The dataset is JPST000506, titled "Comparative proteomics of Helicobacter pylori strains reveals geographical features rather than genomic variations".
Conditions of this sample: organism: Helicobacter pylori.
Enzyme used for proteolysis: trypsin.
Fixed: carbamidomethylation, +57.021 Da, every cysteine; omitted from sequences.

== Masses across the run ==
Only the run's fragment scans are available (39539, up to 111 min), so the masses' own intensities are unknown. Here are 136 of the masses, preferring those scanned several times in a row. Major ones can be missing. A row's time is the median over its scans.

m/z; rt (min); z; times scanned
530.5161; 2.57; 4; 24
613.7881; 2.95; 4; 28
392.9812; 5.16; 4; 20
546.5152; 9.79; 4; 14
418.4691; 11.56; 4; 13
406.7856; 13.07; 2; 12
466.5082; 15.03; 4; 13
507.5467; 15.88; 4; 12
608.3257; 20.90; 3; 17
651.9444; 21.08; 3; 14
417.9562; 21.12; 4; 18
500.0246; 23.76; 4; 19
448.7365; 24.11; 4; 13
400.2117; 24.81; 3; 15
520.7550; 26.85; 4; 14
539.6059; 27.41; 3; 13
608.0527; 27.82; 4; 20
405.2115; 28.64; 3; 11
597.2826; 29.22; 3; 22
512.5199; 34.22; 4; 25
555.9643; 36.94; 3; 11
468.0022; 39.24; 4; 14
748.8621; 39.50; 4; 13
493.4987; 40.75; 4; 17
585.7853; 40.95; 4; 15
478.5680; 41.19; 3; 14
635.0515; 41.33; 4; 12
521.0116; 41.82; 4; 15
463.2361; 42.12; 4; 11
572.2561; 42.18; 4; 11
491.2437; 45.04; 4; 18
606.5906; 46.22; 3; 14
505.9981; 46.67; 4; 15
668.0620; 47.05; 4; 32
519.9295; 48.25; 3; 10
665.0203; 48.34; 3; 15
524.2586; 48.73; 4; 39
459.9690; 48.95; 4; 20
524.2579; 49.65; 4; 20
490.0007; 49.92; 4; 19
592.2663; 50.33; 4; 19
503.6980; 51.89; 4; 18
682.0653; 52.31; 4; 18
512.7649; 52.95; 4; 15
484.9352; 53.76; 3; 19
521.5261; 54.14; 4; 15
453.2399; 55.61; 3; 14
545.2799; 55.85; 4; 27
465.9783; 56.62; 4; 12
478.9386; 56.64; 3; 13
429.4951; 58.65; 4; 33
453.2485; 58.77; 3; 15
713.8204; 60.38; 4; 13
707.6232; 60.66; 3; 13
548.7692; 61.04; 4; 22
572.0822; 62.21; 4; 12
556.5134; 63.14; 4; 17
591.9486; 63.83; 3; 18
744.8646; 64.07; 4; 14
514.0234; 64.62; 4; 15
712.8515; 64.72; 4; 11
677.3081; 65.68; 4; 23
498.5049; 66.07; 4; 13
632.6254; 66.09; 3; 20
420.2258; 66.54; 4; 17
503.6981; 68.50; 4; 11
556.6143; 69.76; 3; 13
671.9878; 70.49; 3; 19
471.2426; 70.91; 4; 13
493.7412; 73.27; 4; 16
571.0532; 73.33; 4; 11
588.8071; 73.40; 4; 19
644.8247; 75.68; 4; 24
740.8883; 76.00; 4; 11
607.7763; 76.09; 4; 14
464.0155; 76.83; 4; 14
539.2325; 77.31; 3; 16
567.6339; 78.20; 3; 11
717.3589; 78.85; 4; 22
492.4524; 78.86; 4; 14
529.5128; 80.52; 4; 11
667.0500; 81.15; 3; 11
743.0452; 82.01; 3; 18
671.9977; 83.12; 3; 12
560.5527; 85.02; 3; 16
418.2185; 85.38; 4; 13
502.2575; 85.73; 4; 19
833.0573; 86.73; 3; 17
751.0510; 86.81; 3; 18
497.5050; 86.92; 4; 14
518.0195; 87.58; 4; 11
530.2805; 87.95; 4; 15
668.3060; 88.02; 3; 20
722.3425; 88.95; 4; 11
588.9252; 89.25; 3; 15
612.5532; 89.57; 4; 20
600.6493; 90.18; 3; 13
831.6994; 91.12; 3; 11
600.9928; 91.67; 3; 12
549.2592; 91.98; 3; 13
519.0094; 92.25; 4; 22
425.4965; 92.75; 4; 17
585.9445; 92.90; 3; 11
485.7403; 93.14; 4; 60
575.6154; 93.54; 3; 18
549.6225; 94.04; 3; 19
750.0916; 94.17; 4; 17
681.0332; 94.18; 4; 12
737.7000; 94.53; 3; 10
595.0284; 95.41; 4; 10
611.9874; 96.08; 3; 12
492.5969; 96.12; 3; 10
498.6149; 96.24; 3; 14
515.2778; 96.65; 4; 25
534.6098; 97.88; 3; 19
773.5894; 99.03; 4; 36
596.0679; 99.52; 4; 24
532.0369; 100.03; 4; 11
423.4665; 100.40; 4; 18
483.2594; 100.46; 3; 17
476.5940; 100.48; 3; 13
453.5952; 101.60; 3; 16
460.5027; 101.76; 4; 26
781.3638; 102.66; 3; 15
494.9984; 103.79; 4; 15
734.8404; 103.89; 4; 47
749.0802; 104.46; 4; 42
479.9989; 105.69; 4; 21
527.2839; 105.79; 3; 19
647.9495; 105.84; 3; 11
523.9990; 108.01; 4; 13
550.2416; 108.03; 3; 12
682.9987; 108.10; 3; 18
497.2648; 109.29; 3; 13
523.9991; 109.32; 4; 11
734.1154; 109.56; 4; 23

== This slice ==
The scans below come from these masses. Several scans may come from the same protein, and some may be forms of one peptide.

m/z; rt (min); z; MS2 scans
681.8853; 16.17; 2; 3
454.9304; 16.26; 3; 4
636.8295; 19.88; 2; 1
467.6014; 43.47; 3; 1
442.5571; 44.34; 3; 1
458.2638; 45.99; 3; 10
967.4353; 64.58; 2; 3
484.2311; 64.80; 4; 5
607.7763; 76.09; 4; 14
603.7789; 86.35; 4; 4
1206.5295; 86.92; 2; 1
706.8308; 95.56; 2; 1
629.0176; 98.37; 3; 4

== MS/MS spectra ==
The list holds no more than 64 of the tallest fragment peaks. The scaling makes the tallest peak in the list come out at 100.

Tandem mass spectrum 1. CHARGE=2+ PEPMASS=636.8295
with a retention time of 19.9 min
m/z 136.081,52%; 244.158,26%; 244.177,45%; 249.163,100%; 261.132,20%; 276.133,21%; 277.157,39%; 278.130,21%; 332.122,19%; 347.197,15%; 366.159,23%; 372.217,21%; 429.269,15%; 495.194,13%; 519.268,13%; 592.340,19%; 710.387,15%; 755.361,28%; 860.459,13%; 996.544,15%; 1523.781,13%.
Possible sequences:
  IYIQYYGGAPK: 90%
From: Outer membrane protein (F7218_01440, A0A7K1NYR6)
Fragment matches:
- 244.158: y2
- 372.217: y4
- 755.361: y7
- 996.544: y9
- 277.157: b2
- 249.163: a2

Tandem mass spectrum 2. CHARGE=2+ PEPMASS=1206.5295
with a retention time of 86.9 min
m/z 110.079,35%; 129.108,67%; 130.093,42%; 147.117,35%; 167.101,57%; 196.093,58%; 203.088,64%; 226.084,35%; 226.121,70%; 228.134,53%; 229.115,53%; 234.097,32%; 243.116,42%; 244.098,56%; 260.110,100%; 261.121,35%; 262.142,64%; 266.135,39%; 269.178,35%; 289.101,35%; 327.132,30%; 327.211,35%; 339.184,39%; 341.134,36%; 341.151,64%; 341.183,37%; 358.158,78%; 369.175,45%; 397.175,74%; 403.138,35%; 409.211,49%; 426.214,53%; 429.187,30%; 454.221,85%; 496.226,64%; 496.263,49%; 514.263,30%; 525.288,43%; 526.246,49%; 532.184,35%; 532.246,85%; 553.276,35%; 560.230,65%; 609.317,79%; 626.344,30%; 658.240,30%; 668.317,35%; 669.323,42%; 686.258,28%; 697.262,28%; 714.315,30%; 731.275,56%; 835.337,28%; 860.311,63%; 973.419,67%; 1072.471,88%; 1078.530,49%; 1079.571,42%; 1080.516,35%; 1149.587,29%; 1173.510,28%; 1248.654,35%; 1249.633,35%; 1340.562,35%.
Possible sequences:
  MAGHYGNELVTCQNEVLSFDK: 99%
From: Large ribosomal subunit protein uL3 (rplC, P56031)
Fragment matches:
- 147.117: y1
- 262.142: y2
- 409.211: y3
- 496.226: y4
- 609.317: y5
- 1079.571: y9
- 1340.562: y11
- 203.088: b2
- 260.110: b3
- 397.175: b4
- 560.230: b5
- 731.275: b7
- 860.311: b8
- 973.419: b9
- 1072.471: b10
- 1173.510: b11
- 369.175: a4
- 403.138: int CQN
- 429.187: int AGHY
- 532.184: int CQNE

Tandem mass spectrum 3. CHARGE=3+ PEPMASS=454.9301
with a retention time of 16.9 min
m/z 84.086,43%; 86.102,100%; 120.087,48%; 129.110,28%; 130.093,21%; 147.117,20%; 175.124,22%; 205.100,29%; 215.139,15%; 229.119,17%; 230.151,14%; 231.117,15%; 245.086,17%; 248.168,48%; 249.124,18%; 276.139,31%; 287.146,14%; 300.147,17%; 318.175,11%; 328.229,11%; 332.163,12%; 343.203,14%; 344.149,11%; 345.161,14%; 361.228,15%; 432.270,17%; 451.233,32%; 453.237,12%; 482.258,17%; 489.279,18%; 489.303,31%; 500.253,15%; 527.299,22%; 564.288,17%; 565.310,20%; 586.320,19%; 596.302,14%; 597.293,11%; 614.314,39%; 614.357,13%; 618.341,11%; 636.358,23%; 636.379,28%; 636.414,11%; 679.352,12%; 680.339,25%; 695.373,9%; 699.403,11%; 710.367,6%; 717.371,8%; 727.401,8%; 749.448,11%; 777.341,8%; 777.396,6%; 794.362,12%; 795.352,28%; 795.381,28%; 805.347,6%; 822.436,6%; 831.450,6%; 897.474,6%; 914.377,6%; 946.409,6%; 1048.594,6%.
Possible sequences:
  KVGANGSLFGAITK: 99%
From: Large ribosomal subunit protein bL9 (rplI, A0ABD7CBI0)
Fragment matches:
- 147.117: y1
- 248.168: y2
- 432.270: y4
- 489.303: y5
- 636.379: y6
- 749.448: y7
- 527.299: b6
- 614.314: b7
- 727.401: b8
- 230.151: y2-H2O
- 618.341: y6-H2O
- 453.237: b5-NH3
- 596.302: b7-H2O
- 597.293: b7-NH3
- 710.367: b8-NH3
- 276.139: int FGA
- 343.203: int GAIT

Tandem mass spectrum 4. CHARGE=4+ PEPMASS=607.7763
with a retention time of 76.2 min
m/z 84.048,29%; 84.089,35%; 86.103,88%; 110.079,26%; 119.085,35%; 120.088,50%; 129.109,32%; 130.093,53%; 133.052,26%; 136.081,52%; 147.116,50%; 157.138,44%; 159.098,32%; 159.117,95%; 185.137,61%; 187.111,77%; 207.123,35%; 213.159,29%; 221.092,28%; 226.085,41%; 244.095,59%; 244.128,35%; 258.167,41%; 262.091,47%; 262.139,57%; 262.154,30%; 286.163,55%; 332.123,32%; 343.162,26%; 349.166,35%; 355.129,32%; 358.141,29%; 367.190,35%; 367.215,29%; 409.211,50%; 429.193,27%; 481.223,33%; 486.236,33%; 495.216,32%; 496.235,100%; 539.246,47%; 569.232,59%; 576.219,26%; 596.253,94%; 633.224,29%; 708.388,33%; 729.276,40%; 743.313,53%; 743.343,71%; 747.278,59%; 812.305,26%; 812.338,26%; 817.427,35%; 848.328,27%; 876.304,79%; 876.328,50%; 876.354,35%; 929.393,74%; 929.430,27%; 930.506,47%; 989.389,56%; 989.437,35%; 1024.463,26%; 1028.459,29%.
Relative to scan 2, the neutral mass is about 16.03 Da heavier. The peaks in common include that scan's y1, y2, y3 and y4. Moved by the same mass: scan 2's b8 to 876.328, b9 to 989.437.
Possible sequences:
  M[+15.9949]AGHYGNELVTCQNEVLSFDK: 99%
From: Large ribosomal subunit protein uL3 (rplC, P56031)
Fragment matches:
- 147.116: y1
- 262.139: y2
- 409.211: y3
- 496.235: y4
- 708.388: y6
- 576.219: b5
- 633.224: b6
- 747.278: b7
- 876.328: b8
- 989.437: b9
- 495.216: b9++
- 244.128: y2-H2O
- 349.166: b4-CH4SO
- 729.276: b7-H2O
- 812.338: b8-CH4SO
- 848.328: a8
- 343.162: int NEV
- 429.193: int AGHY

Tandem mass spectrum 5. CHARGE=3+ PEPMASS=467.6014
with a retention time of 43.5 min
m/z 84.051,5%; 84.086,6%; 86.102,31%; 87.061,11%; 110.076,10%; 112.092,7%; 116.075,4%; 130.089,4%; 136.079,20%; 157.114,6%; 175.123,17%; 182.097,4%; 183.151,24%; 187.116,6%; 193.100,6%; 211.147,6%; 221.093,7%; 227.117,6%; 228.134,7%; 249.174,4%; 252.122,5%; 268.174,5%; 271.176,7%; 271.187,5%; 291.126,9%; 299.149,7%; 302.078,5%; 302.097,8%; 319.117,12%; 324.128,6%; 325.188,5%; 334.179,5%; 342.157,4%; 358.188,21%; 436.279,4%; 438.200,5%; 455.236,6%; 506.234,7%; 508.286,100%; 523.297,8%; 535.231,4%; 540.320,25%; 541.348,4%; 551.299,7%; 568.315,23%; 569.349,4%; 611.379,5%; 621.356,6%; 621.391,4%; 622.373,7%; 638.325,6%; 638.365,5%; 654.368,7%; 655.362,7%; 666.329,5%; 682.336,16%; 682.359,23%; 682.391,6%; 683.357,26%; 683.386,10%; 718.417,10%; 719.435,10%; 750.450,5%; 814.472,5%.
Possible sequences:
  NSRPINPLGYIR with an M+1 precursor: 90%
From: Metalloendopeptidase like protein (NCTC13338_01021, A0A377IRH3)
Fragment matches:
- 175.123: y1
- 508.286: y4
- 621.356: y5
- 718.417: y6
- 358.188: b3
- 455.236: b4
- 568.315: b5
- 682.359: b6
- 271.176: y2-NH3
- 438.200: b4-NH3
- 551.299: b5-NH3
- 540.320: a5
- 654.368: a6
- 325.188: int PIN
- 334.179: int LGY
- 655.362: a6 iso1
- 683.357: b6 iso1

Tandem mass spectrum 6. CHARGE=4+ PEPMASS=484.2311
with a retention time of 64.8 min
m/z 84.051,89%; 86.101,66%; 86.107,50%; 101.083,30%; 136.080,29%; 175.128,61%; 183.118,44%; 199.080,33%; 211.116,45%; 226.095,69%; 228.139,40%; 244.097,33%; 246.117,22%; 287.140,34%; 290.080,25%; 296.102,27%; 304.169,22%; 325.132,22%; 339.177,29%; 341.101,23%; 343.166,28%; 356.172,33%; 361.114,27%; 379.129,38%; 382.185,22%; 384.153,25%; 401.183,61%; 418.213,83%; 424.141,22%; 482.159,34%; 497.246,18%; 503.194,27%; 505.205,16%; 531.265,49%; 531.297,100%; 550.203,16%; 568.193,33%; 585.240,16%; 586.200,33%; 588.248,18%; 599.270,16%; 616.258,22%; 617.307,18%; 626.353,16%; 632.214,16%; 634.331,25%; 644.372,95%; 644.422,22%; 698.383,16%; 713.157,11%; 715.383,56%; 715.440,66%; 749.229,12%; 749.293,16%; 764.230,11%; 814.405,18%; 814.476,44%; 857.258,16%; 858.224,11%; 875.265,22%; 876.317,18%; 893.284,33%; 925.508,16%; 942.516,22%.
Possible sequences:
  ENDTGSCEVQVALLNER: 95%
From: Small ribosomal subunit protein uS15 (rpsO, P56022)
Fragment matches:
- 304.169: y2
- 418.213: y3
- 531.297: y4
- 644.372: y5
- 715.383: y6
- 814.476: y7
- 942.516: y8
- 244.097: b2
- 764.230: b7
- 893.284: b8
- 287.140: y2-NH3
- 401.183: y3-NH3
- 626.353: y5-H2O
- 698.383: y6-NH3
- 925.508: y8-NH3
- 341.101: b3-H2O
- 586.200: b6-H2O
- 875.265: b8-H2O

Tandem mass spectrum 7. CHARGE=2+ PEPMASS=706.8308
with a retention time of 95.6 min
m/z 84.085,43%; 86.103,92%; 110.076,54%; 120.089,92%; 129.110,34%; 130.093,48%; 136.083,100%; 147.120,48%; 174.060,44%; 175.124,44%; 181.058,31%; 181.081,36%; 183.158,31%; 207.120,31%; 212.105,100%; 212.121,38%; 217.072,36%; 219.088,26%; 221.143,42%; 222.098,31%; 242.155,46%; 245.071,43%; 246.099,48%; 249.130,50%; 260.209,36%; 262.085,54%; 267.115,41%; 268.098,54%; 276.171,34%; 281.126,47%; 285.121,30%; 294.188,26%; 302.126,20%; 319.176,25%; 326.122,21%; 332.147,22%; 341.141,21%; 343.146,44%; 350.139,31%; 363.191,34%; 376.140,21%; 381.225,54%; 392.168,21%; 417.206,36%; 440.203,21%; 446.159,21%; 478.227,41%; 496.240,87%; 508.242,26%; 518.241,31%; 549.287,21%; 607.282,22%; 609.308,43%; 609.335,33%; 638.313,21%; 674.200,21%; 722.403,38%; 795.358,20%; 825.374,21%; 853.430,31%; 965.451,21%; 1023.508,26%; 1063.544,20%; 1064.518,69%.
Possible sequences:
  M[+15.9949]NSPNMLLDSFK: 98%
From: Uncharacterized protein (HGK51_03690, A0ABD7CC01)
Fragment matches:
- 294.188: y2
- 381.225: y3
- 496.240: y4
- 609.335: y5
- 722.403: y6
- 853.430: y7
- 1064.518: y9
- 262.085: b2
- 446.159: b4
- 276.171: y2-H2O
- 363.191: y3-H2O
- 478.227: y4-H2O
- 285.121: b3-CH4SO

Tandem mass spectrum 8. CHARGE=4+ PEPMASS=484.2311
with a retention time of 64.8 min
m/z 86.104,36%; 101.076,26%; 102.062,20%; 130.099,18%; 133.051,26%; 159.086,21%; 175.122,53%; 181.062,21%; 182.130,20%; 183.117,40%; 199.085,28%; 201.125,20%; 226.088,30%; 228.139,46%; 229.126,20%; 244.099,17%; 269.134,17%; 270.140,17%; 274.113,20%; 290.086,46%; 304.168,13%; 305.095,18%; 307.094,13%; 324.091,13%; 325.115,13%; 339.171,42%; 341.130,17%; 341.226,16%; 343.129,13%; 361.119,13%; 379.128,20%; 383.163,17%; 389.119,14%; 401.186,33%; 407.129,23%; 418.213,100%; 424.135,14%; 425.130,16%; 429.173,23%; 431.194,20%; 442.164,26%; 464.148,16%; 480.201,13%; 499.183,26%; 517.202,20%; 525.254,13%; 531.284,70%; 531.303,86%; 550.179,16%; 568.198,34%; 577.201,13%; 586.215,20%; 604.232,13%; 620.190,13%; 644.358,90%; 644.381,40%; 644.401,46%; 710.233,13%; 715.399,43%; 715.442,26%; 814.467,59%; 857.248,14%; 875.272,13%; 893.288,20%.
Same precursor as scan 6 and at about the same time. Shared peaks include that scan's b2, b8, y2, y3, y4, y5, y6 and y7.
Possible sequences:
  ENDTGSCEVQVALLNER: 99%
From: Small ribosomal subunit protein uS15 (rpsO, P56022)
Fragment matches:
- 175.122: y1
- 304.168: y2
- 418.213: y3
- 531.284: y4
- 644.381: y5
- 715.399: y6
- 814.467: y7
- 244.099: b2
- 517.202: b5
- 604.232: b6
- 893.288: b8
- 401.186: y3-NH3
- 226.088: b2-H2O
- 442.164: b4-H2O
- 499.183: b5-H2O
- 586.215: b6-H2O
- 875.272: b8-H2O
- 274.113: int DTG
- 305.095: int GSC
- 341.226: int LLN

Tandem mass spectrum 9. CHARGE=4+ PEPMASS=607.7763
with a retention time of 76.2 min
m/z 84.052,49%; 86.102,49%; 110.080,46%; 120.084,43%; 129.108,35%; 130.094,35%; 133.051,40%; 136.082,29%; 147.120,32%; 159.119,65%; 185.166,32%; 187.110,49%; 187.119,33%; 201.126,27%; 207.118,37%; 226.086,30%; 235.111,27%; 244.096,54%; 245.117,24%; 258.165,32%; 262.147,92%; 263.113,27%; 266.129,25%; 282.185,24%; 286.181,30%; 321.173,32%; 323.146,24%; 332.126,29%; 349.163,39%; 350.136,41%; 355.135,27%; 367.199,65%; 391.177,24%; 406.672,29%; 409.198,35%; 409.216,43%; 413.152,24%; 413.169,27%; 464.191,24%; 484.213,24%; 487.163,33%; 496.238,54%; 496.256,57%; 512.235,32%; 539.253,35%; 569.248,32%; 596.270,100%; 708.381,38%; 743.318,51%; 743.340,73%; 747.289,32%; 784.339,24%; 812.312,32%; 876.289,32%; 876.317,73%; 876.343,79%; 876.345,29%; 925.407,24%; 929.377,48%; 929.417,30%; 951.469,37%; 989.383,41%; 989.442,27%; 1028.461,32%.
Same precursor as scan 4 and at about the same time. Shared peaks include scan 4's b7, b8, b9, y2, y3, y4 and y6.
Possible sequences:
  M[+15.9949]AGHYGNELVTCQNEVLSFDK: 90%
From: Large ribosomal subunit protein uL3 (rplC, P56031)
Fragment matches:
- 262.147: y2
- 409.216: y3
- 496.238: y4
- 708.381: y6
- 951.469: y8
- 413.152: b4
- 747.289: b7
- 876.343: b8
- 989.442: b9
- 245.117: y2-NH3
- 349.163: b4-CH4SO
- 569.248: b6-CH4SO
- 925.407: b9-CH4SO

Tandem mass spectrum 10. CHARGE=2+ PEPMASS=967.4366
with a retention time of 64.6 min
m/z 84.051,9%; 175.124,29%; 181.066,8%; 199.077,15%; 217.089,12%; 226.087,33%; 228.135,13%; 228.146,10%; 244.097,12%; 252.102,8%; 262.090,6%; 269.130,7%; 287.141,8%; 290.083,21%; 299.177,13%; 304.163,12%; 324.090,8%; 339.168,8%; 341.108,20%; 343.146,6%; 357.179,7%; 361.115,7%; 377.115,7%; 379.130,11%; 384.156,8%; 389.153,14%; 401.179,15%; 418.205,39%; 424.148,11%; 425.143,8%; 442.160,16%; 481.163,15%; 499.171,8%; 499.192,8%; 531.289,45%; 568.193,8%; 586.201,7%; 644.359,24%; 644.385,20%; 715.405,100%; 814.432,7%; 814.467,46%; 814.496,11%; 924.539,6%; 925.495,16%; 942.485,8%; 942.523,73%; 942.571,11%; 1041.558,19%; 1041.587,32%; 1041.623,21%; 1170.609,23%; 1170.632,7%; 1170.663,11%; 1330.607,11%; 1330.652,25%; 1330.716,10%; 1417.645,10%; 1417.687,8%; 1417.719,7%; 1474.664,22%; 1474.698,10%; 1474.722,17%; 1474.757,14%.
Same neutral mass as scan 6, in a different charge state and at about the same time. Shared peaks include scan 6's b2, y2, y3, y4, y5, y7 and y8.
Possible sequences:
  ENDTGSCEVQVALLNER: 99%
From: Small ribosomal subunit protein uS15 (rpsO, P56022)
Fragment matches:
- 175.124: y1
- 304.163: y2
- 418.205: y3
- 531.289: y4
- 644.385: y5
- 715.405: y6
- 814.467: y7
- 942.523: y8
- 1041.587: y9
- 1170.663: y10
- 1330.652: y11
- 1417.719: y12
- 1474.722: y13
- 244.097: b2
- 287.141: y2-NH3
- 401.179: y3-NH3
- 924.539: y8-H2O
- 925.495: y8-NH3
- 226.087: b2-H2O
- 341.108: b3-H2O
- 442.160: b4-H2O
- 499.171: b5-H2O
- 586.201: b6-H2O
- 228.135: int VQ
- 262.090: int CE-CO
- 290.083: int CE
- 299.177: int QVA
- 339.168: int EVQ-H2O
- 357.179: int EVQ
- 377.115: int SCE
- 389.153: int CEV

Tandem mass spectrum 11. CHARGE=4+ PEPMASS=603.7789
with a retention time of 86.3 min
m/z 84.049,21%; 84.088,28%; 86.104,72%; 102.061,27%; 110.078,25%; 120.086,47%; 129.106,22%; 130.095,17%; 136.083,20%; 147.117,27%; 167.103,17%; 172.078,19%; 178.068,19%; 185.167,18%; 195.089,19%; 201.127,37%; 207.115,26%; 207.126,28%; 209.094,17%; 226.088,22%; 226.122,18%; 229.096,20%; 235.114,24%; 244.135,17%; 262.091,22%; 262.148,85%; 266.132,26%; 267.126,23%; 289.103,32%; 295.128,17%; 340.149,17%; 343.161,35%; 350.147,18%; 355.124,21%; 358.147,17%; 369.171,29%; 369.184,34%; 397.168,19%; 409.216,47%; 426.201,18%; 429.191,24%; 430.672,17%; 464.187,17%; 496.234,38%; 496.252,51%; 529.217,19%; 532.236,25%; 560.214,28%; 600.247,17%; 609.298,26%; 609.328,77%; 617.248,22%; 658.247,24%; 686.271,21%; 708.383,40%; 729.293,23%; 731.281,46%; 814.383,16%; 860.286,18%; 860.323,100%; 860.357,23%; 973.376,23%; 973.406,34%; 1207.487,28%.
Same neutral mass as scan 2, in a different charge state. Recurring here: scan 2's b7, b8, b9, y1, y2, y3, y4 and y5.
Possible sequences:
  MAGHYGNELVTCQNEVLSFDK: 99%
From: Large ribosomal subunit protein uL3 (rplC, P56031)
Fragment matches:
- 147.117: y1
- 262.148: y2
- 409.216: y3
- 496.234: y4
- 609.328: y5
- 708.383: y6
- 397.168: b4
- 560.214: b5
- 617.248: b6
- 731.281: b7
- 860.323: b8
- 430.672: b8++
- 973.406: b9
- 244.135: y2-H2O
- 369.171: a4
- 532.236: a5
- 343.161: int NEV
- 358.147: int GHY
- 429.191: int AGHY

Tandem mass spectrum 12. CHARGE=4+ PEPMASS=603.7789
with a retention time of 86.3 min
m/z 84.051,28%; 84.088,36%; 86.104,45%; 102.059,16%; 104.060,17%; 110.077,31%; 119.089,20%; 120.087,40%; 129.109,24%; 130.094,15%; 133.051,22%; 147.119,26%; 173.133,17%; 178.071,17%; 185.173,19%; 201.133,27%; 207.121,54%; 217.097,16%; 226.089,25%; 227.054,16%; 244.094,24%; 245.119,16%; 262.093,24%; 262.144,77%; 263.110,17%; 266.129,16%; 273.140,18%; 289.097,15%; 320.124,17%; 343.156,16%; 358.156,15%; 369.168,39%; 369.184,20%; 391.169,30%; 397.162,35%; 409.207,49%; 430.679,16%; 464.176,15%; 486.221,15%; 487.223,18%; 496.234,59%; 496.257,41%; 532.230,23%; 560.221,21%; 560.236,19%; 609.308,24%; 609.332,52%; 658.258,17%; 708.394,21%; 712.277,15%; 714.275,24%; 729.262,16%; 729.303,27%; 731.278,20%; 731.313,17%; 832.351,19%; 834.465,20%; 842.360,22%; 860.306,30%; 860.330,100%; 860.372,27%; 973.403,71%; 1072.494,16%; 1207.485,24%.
The same precursor as scan 11 and at about the same time. The peaks in common include scan 11's b8, b8++, b9, y2, y3, y4, y5 and y6.
Possible sequences:
  MAGHYGNELVTCQNEVLSFDK: 99%
From: Large ribosomal subunit protein uL3 (rplC, P56031)
Fragment matches:
- 262.144: y2
- 409.207: y3
- 496.234: y4
- 609.332: y5
- 708.394: y6
- 397.162: b4
- 560.221: b5
- 731.278: b7
- 860.330: b8
- 430.679: b8++
- 973.403: b9
- 487.223: b9++
- 1072.494: b10
- 731.313: b13++
- 245.119: y2-NH3
- 714.275: b7-NH3
- 658.258: b12-H2O++
- 369.168: a4
- 532.230: a5
- 266.129: int AGH
- 343.156: int NEV
- 464.176: int YGNE

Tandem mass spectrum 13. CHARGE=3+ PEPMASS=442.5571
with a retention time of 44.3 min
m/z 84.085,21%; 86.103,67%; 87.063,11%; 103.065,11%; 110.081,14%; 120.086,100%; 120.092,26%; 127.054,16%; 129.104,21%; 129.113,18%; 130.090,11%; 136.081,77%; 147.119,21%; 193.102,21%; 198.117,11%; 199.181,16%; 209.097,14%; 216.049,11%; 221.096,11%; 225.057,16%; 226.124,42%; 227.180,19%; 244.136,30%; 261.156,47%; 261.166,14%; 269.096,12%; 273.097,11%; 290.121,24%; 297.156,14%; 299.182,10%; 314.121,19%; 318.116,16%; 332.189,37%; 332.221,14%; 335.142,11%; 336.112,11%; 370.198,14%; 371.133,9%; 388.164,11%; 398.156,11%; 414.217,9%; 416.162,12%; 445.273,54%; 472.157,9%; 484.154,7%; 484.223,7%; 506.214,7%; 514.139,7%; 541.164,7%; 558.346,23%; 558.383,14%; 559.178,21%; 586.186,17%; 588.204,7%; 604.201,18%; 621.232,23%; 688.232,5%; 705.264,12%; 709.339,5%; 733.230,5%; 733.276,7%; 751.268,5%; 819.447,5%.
Possible sequences:
  DGYGNNFLIANK: 99%
From: Large ribosomal subunit protein bL9 (rplI, A0ABD7CBI0)
Fragment matches:
- 261.156: y2
- 332.189: y3
- 445.273: y4
- 558.346: y5
- 819.447: y7
- 336.112: b3
- 621.232: b6
- 129.104: y1-H2O
- 130.090: y1-NH3
- 244.136: y2-NH3
- 318.116: b3-H2O
- 604.201: b6-NH3
- 751.268: b7-NH3

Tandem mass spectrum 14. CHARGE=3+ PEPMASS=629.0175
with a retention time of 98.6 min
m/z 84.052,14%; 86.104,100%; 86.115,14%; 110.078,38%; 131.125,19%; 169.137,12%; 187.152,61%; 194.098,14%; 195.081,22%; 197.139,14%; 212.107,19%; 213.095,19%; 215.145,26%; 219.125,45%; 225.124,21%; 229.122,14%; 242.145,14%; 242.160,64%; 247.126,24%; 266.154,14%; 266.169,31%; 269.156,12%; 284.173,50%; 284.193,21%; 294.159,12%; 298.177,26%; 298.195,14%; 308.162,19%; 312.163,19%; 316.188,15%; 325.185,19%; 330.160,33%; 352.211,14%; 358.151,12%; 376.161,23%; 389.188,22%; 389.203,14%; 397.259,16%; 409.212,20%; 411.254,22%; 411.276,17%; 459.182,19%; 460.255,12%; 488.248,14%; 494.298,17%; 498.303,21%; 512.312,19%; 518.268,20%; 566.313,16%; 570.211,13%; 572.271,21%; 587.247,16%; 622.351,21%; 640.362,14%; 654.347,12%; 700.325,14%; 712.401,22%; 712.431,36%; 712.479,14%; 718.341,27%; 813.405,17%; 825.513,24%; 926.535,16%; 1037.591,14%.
Possible sequences:
  LQM[+15.9949]VETLQTITLTIHK: 99%
From: Large ribosomal subunit protein bL9 (rplI, A0ABD7CBI0)
Fragment matches:
- 284.173: y2
- 397.259: y3
- 498.303: y4
- 712.431: y6
- 825.513: y7
- 926.535: y8
- 242.145: b2
- 389.188: b3
- 488.248: b4
- 718.341: b6
- 1037.591: y9-NH3
- 225.124: b2-NH3
- 325.185: b3-CH4SO
- 654.347: b6-CH4SO
- 700.325: b6-H2O
- 813.405: b7-H2O
- 460.255: a4
- 298.177: int TIT-H2O
- 316.188: int TIT
- 330.160: int VET

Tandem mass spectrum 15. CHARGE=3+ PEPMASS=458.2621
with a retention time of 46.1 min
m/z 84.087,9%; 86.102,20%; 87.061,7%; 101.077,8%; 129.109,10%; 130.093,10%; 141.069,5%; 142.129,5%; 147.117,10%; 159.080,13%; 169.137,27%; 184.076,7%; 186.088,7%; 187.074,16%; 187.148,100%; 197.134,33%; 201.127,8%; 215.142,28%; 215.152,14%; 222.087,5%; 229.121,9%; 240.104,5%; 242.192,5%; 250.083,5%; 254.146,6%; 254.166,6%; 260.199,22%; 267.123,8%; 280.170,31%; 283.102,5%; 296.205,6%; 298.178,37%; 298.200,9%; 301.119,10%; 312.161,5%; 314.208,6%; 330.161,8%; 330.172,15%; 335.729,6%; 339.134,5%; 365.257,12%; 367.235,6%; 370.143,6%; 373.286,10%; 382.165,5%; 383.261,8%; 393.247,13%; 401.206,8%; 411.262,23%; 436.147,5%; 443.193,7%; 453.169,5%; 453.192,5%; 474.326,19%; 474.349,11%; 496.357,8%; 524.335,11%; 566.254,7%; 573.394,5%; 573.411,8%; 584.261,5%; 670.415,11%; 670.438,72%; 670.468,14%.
Possible sequences:
  TIDANSTPVTLLK: 99%
From: Large ribosomal subunit protein uL3 (rplC, P56031)
Fragment matches:
- 147.117: y1
- 260.199: y2
- 373.286: y3
- 187.148: y3++
- 474.326: y4
- 573.394: y5
- 670.438: y6
- 335.729: y6++
- 215.142: b2
- 330.161: b3
- 401.206: b4
- 242.192: y2-H2O
- 197.134: b2-H2O
- 312.161: b3-H2O
- 584.261: b6-H2O
- 280.170: int TPV-H2O
- 298.178: int TPV
- 301.119: int DAN
- 314.208: int VTL
- 411.262: int PVTL

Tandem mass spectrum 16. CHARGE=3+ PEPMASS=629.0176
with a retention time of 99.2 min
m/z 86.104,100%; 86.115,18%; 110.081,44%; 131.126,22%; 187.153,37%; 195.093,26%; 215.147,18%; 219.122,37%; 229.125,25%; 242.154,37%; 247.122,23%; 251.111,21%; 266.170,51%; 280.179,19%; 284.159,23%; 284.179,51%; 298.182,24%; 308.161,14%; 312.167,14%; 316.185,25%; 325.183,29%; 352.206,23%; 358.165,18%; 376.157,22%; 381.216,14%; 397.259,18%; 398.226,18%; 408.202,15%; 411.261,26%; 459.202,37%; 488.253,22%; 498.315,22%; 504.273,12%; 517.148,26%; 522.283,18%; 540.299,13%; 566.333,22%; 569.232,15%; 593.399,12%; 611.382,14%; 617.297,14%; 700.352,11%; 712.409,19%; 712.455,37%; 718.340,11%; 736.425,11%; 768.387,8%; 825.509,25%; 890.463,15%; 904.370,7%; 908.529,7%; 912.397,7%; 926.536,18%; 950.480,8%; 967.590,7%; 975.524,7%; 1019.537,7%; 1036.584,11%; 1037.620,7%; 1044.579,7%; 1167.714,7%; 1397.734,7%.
Same precursor as scan 14. Recurring here: scan 14's b4, b6, y2, y3, y4, y7 and y8.
Possible sequences:
  LQM[+15.9949]VETLQTITLTIHK: 99%
From: Large ribosomal subunit protein bL9 (rplI, A0ABD7CBI0)
Fragment matches:
- 284.179: y2
- 397.259: y3
- 498.315: y4
- 611.382: y5
- 712.455: y6
- 825.509: y7
- 926.536: y8
- 1167.714: y10
- 242.154: b2
- 488.253: b4
- 617.297: b5
- 718.340: b6
- 593.399: y5-H2O
- 908.529: y8-H2O
- 1036.584: y9-H2O
- 1037.620: y9-NH3
- 325.183: b3-CH4SO
- 700.352: b6-H2O
- 298.182: int TIT-H2O
- 316.185: int TIT
- 376.157: int M[+15.9949]VE

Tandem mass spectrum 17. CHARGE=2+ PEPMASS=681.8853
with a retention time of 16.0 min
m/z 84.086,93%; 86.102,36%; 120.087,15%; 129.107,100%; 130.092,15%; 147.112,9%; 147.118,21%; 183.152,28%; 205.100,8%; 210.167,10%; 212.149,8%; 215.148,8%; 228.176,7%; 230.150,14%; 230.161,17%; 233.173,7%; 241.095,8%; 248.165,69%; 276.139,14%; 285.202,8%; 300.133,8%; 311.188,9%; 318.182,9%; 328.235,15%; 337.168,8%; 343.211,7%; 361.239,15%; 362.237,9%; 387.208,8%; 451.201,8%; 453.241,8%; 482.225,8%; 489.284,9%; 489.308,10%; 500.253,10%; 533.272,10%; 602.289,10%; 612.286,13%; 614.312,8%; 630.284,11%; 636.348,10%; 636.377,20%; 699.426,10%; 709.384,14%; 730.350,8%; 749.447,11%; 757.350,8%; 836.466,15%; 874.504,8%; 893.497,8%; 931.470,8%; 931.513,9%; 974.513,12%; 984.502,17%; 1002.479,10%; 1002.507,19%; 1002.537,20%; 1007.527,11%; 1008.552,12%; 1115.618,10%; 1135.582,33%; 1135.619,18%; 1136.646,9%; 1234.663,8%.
The same neutral mass as scan 3, in a different charge state. Recurring here: scan 3's b7, y1, y2, y5, y6 and y7.
Possible sequences:
  KVGANGSLFGAITK: 99%
From: Large ribosomal subunit protein bL9 (rplI, A0ABD7CBI0)
Fragment matches:
- 147.112: y1
- 248.165: y2
- 361.239: y3
- 489.308: y5
- 636.377: y6
- 749.447: y7
- 836.466: y8
- 893.497: y9
- 1007.527: y10
- 1135.619: y12
- 1234.663: y13
- 228.176: b2
- 285.202: b3
- 614.312: b7
- 874.504: b9
- 931.513: b10
- 1002.537: b11
- 1115.618: b12
- 230.150: y2-H2O
- 210.167: b2-H2O
- 453.241: b5-NH3
- 709.384: b8-H2O
- 984.502: b11-H2O
- 276.139: int FGA
- 300.133: int GANG
- 318.182: int LFG

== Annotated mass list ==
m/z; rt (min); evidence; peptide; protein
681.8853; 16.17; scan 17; KVGANGSLFGAITK; rplI
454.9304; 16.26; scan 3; KVGANGSLFGAITK; rplI
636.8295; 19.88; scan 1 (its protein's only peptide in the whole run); IYIQYYGGAPK; Outer membrane protein (A0A7K1NYR6) (rests on one peptide)
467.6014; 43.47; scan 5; NSRPINPLGYIR with an M+1 precursor; Metalloendopeptidase like protein (A0A377IRH3)
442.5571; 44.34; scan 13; DGYGNNFLIANK; rplI
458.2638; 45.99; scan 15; TIDANSTPVTLLK; rplC
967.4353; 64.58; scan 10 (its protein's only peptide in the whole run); ENDTGSCEVQVALLNER; rpsO (rests on one peptide)
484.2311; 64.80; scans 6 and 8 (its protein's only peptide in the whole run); ENDTGSCEVQVALLNER; rpsO (rests on one peptide)
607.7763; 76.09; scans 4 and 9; M[+15.9949]AGHYGNELVTCQNEVLSFDK; rplC
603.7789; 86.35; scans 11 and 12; MAGHYGNELVTCQNEVLSFDK; rplC
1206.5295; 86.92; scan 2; MAGHYGNELVTCQNEVLSFDK; rplC
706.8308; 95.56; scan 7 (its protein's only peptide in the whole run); M[+15.9949]NSPNMLLDSFK; Uncharacterized protein (A0ABD7CC01) (rests on one peptide)
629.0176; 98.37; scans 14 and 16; LQM[+15.9949]VETLQTITLTIHK; rplI

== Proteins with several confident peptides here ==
- Scans 2, 4, 9, 11, 12 and 15: 2 peptides of Large ribosomal subunit protein uL3 (rplC, P56031). These scans cover residues 13-25 and 147-167 of its 191 residues.
- Scans 3, 13, 14, 16 and 17: 3 peptides of Large ribosomal subunit protein bL9 (rplI, A0ABD7CBI0). These scans cover residues 23-34 and 66-95 of its 149 residues.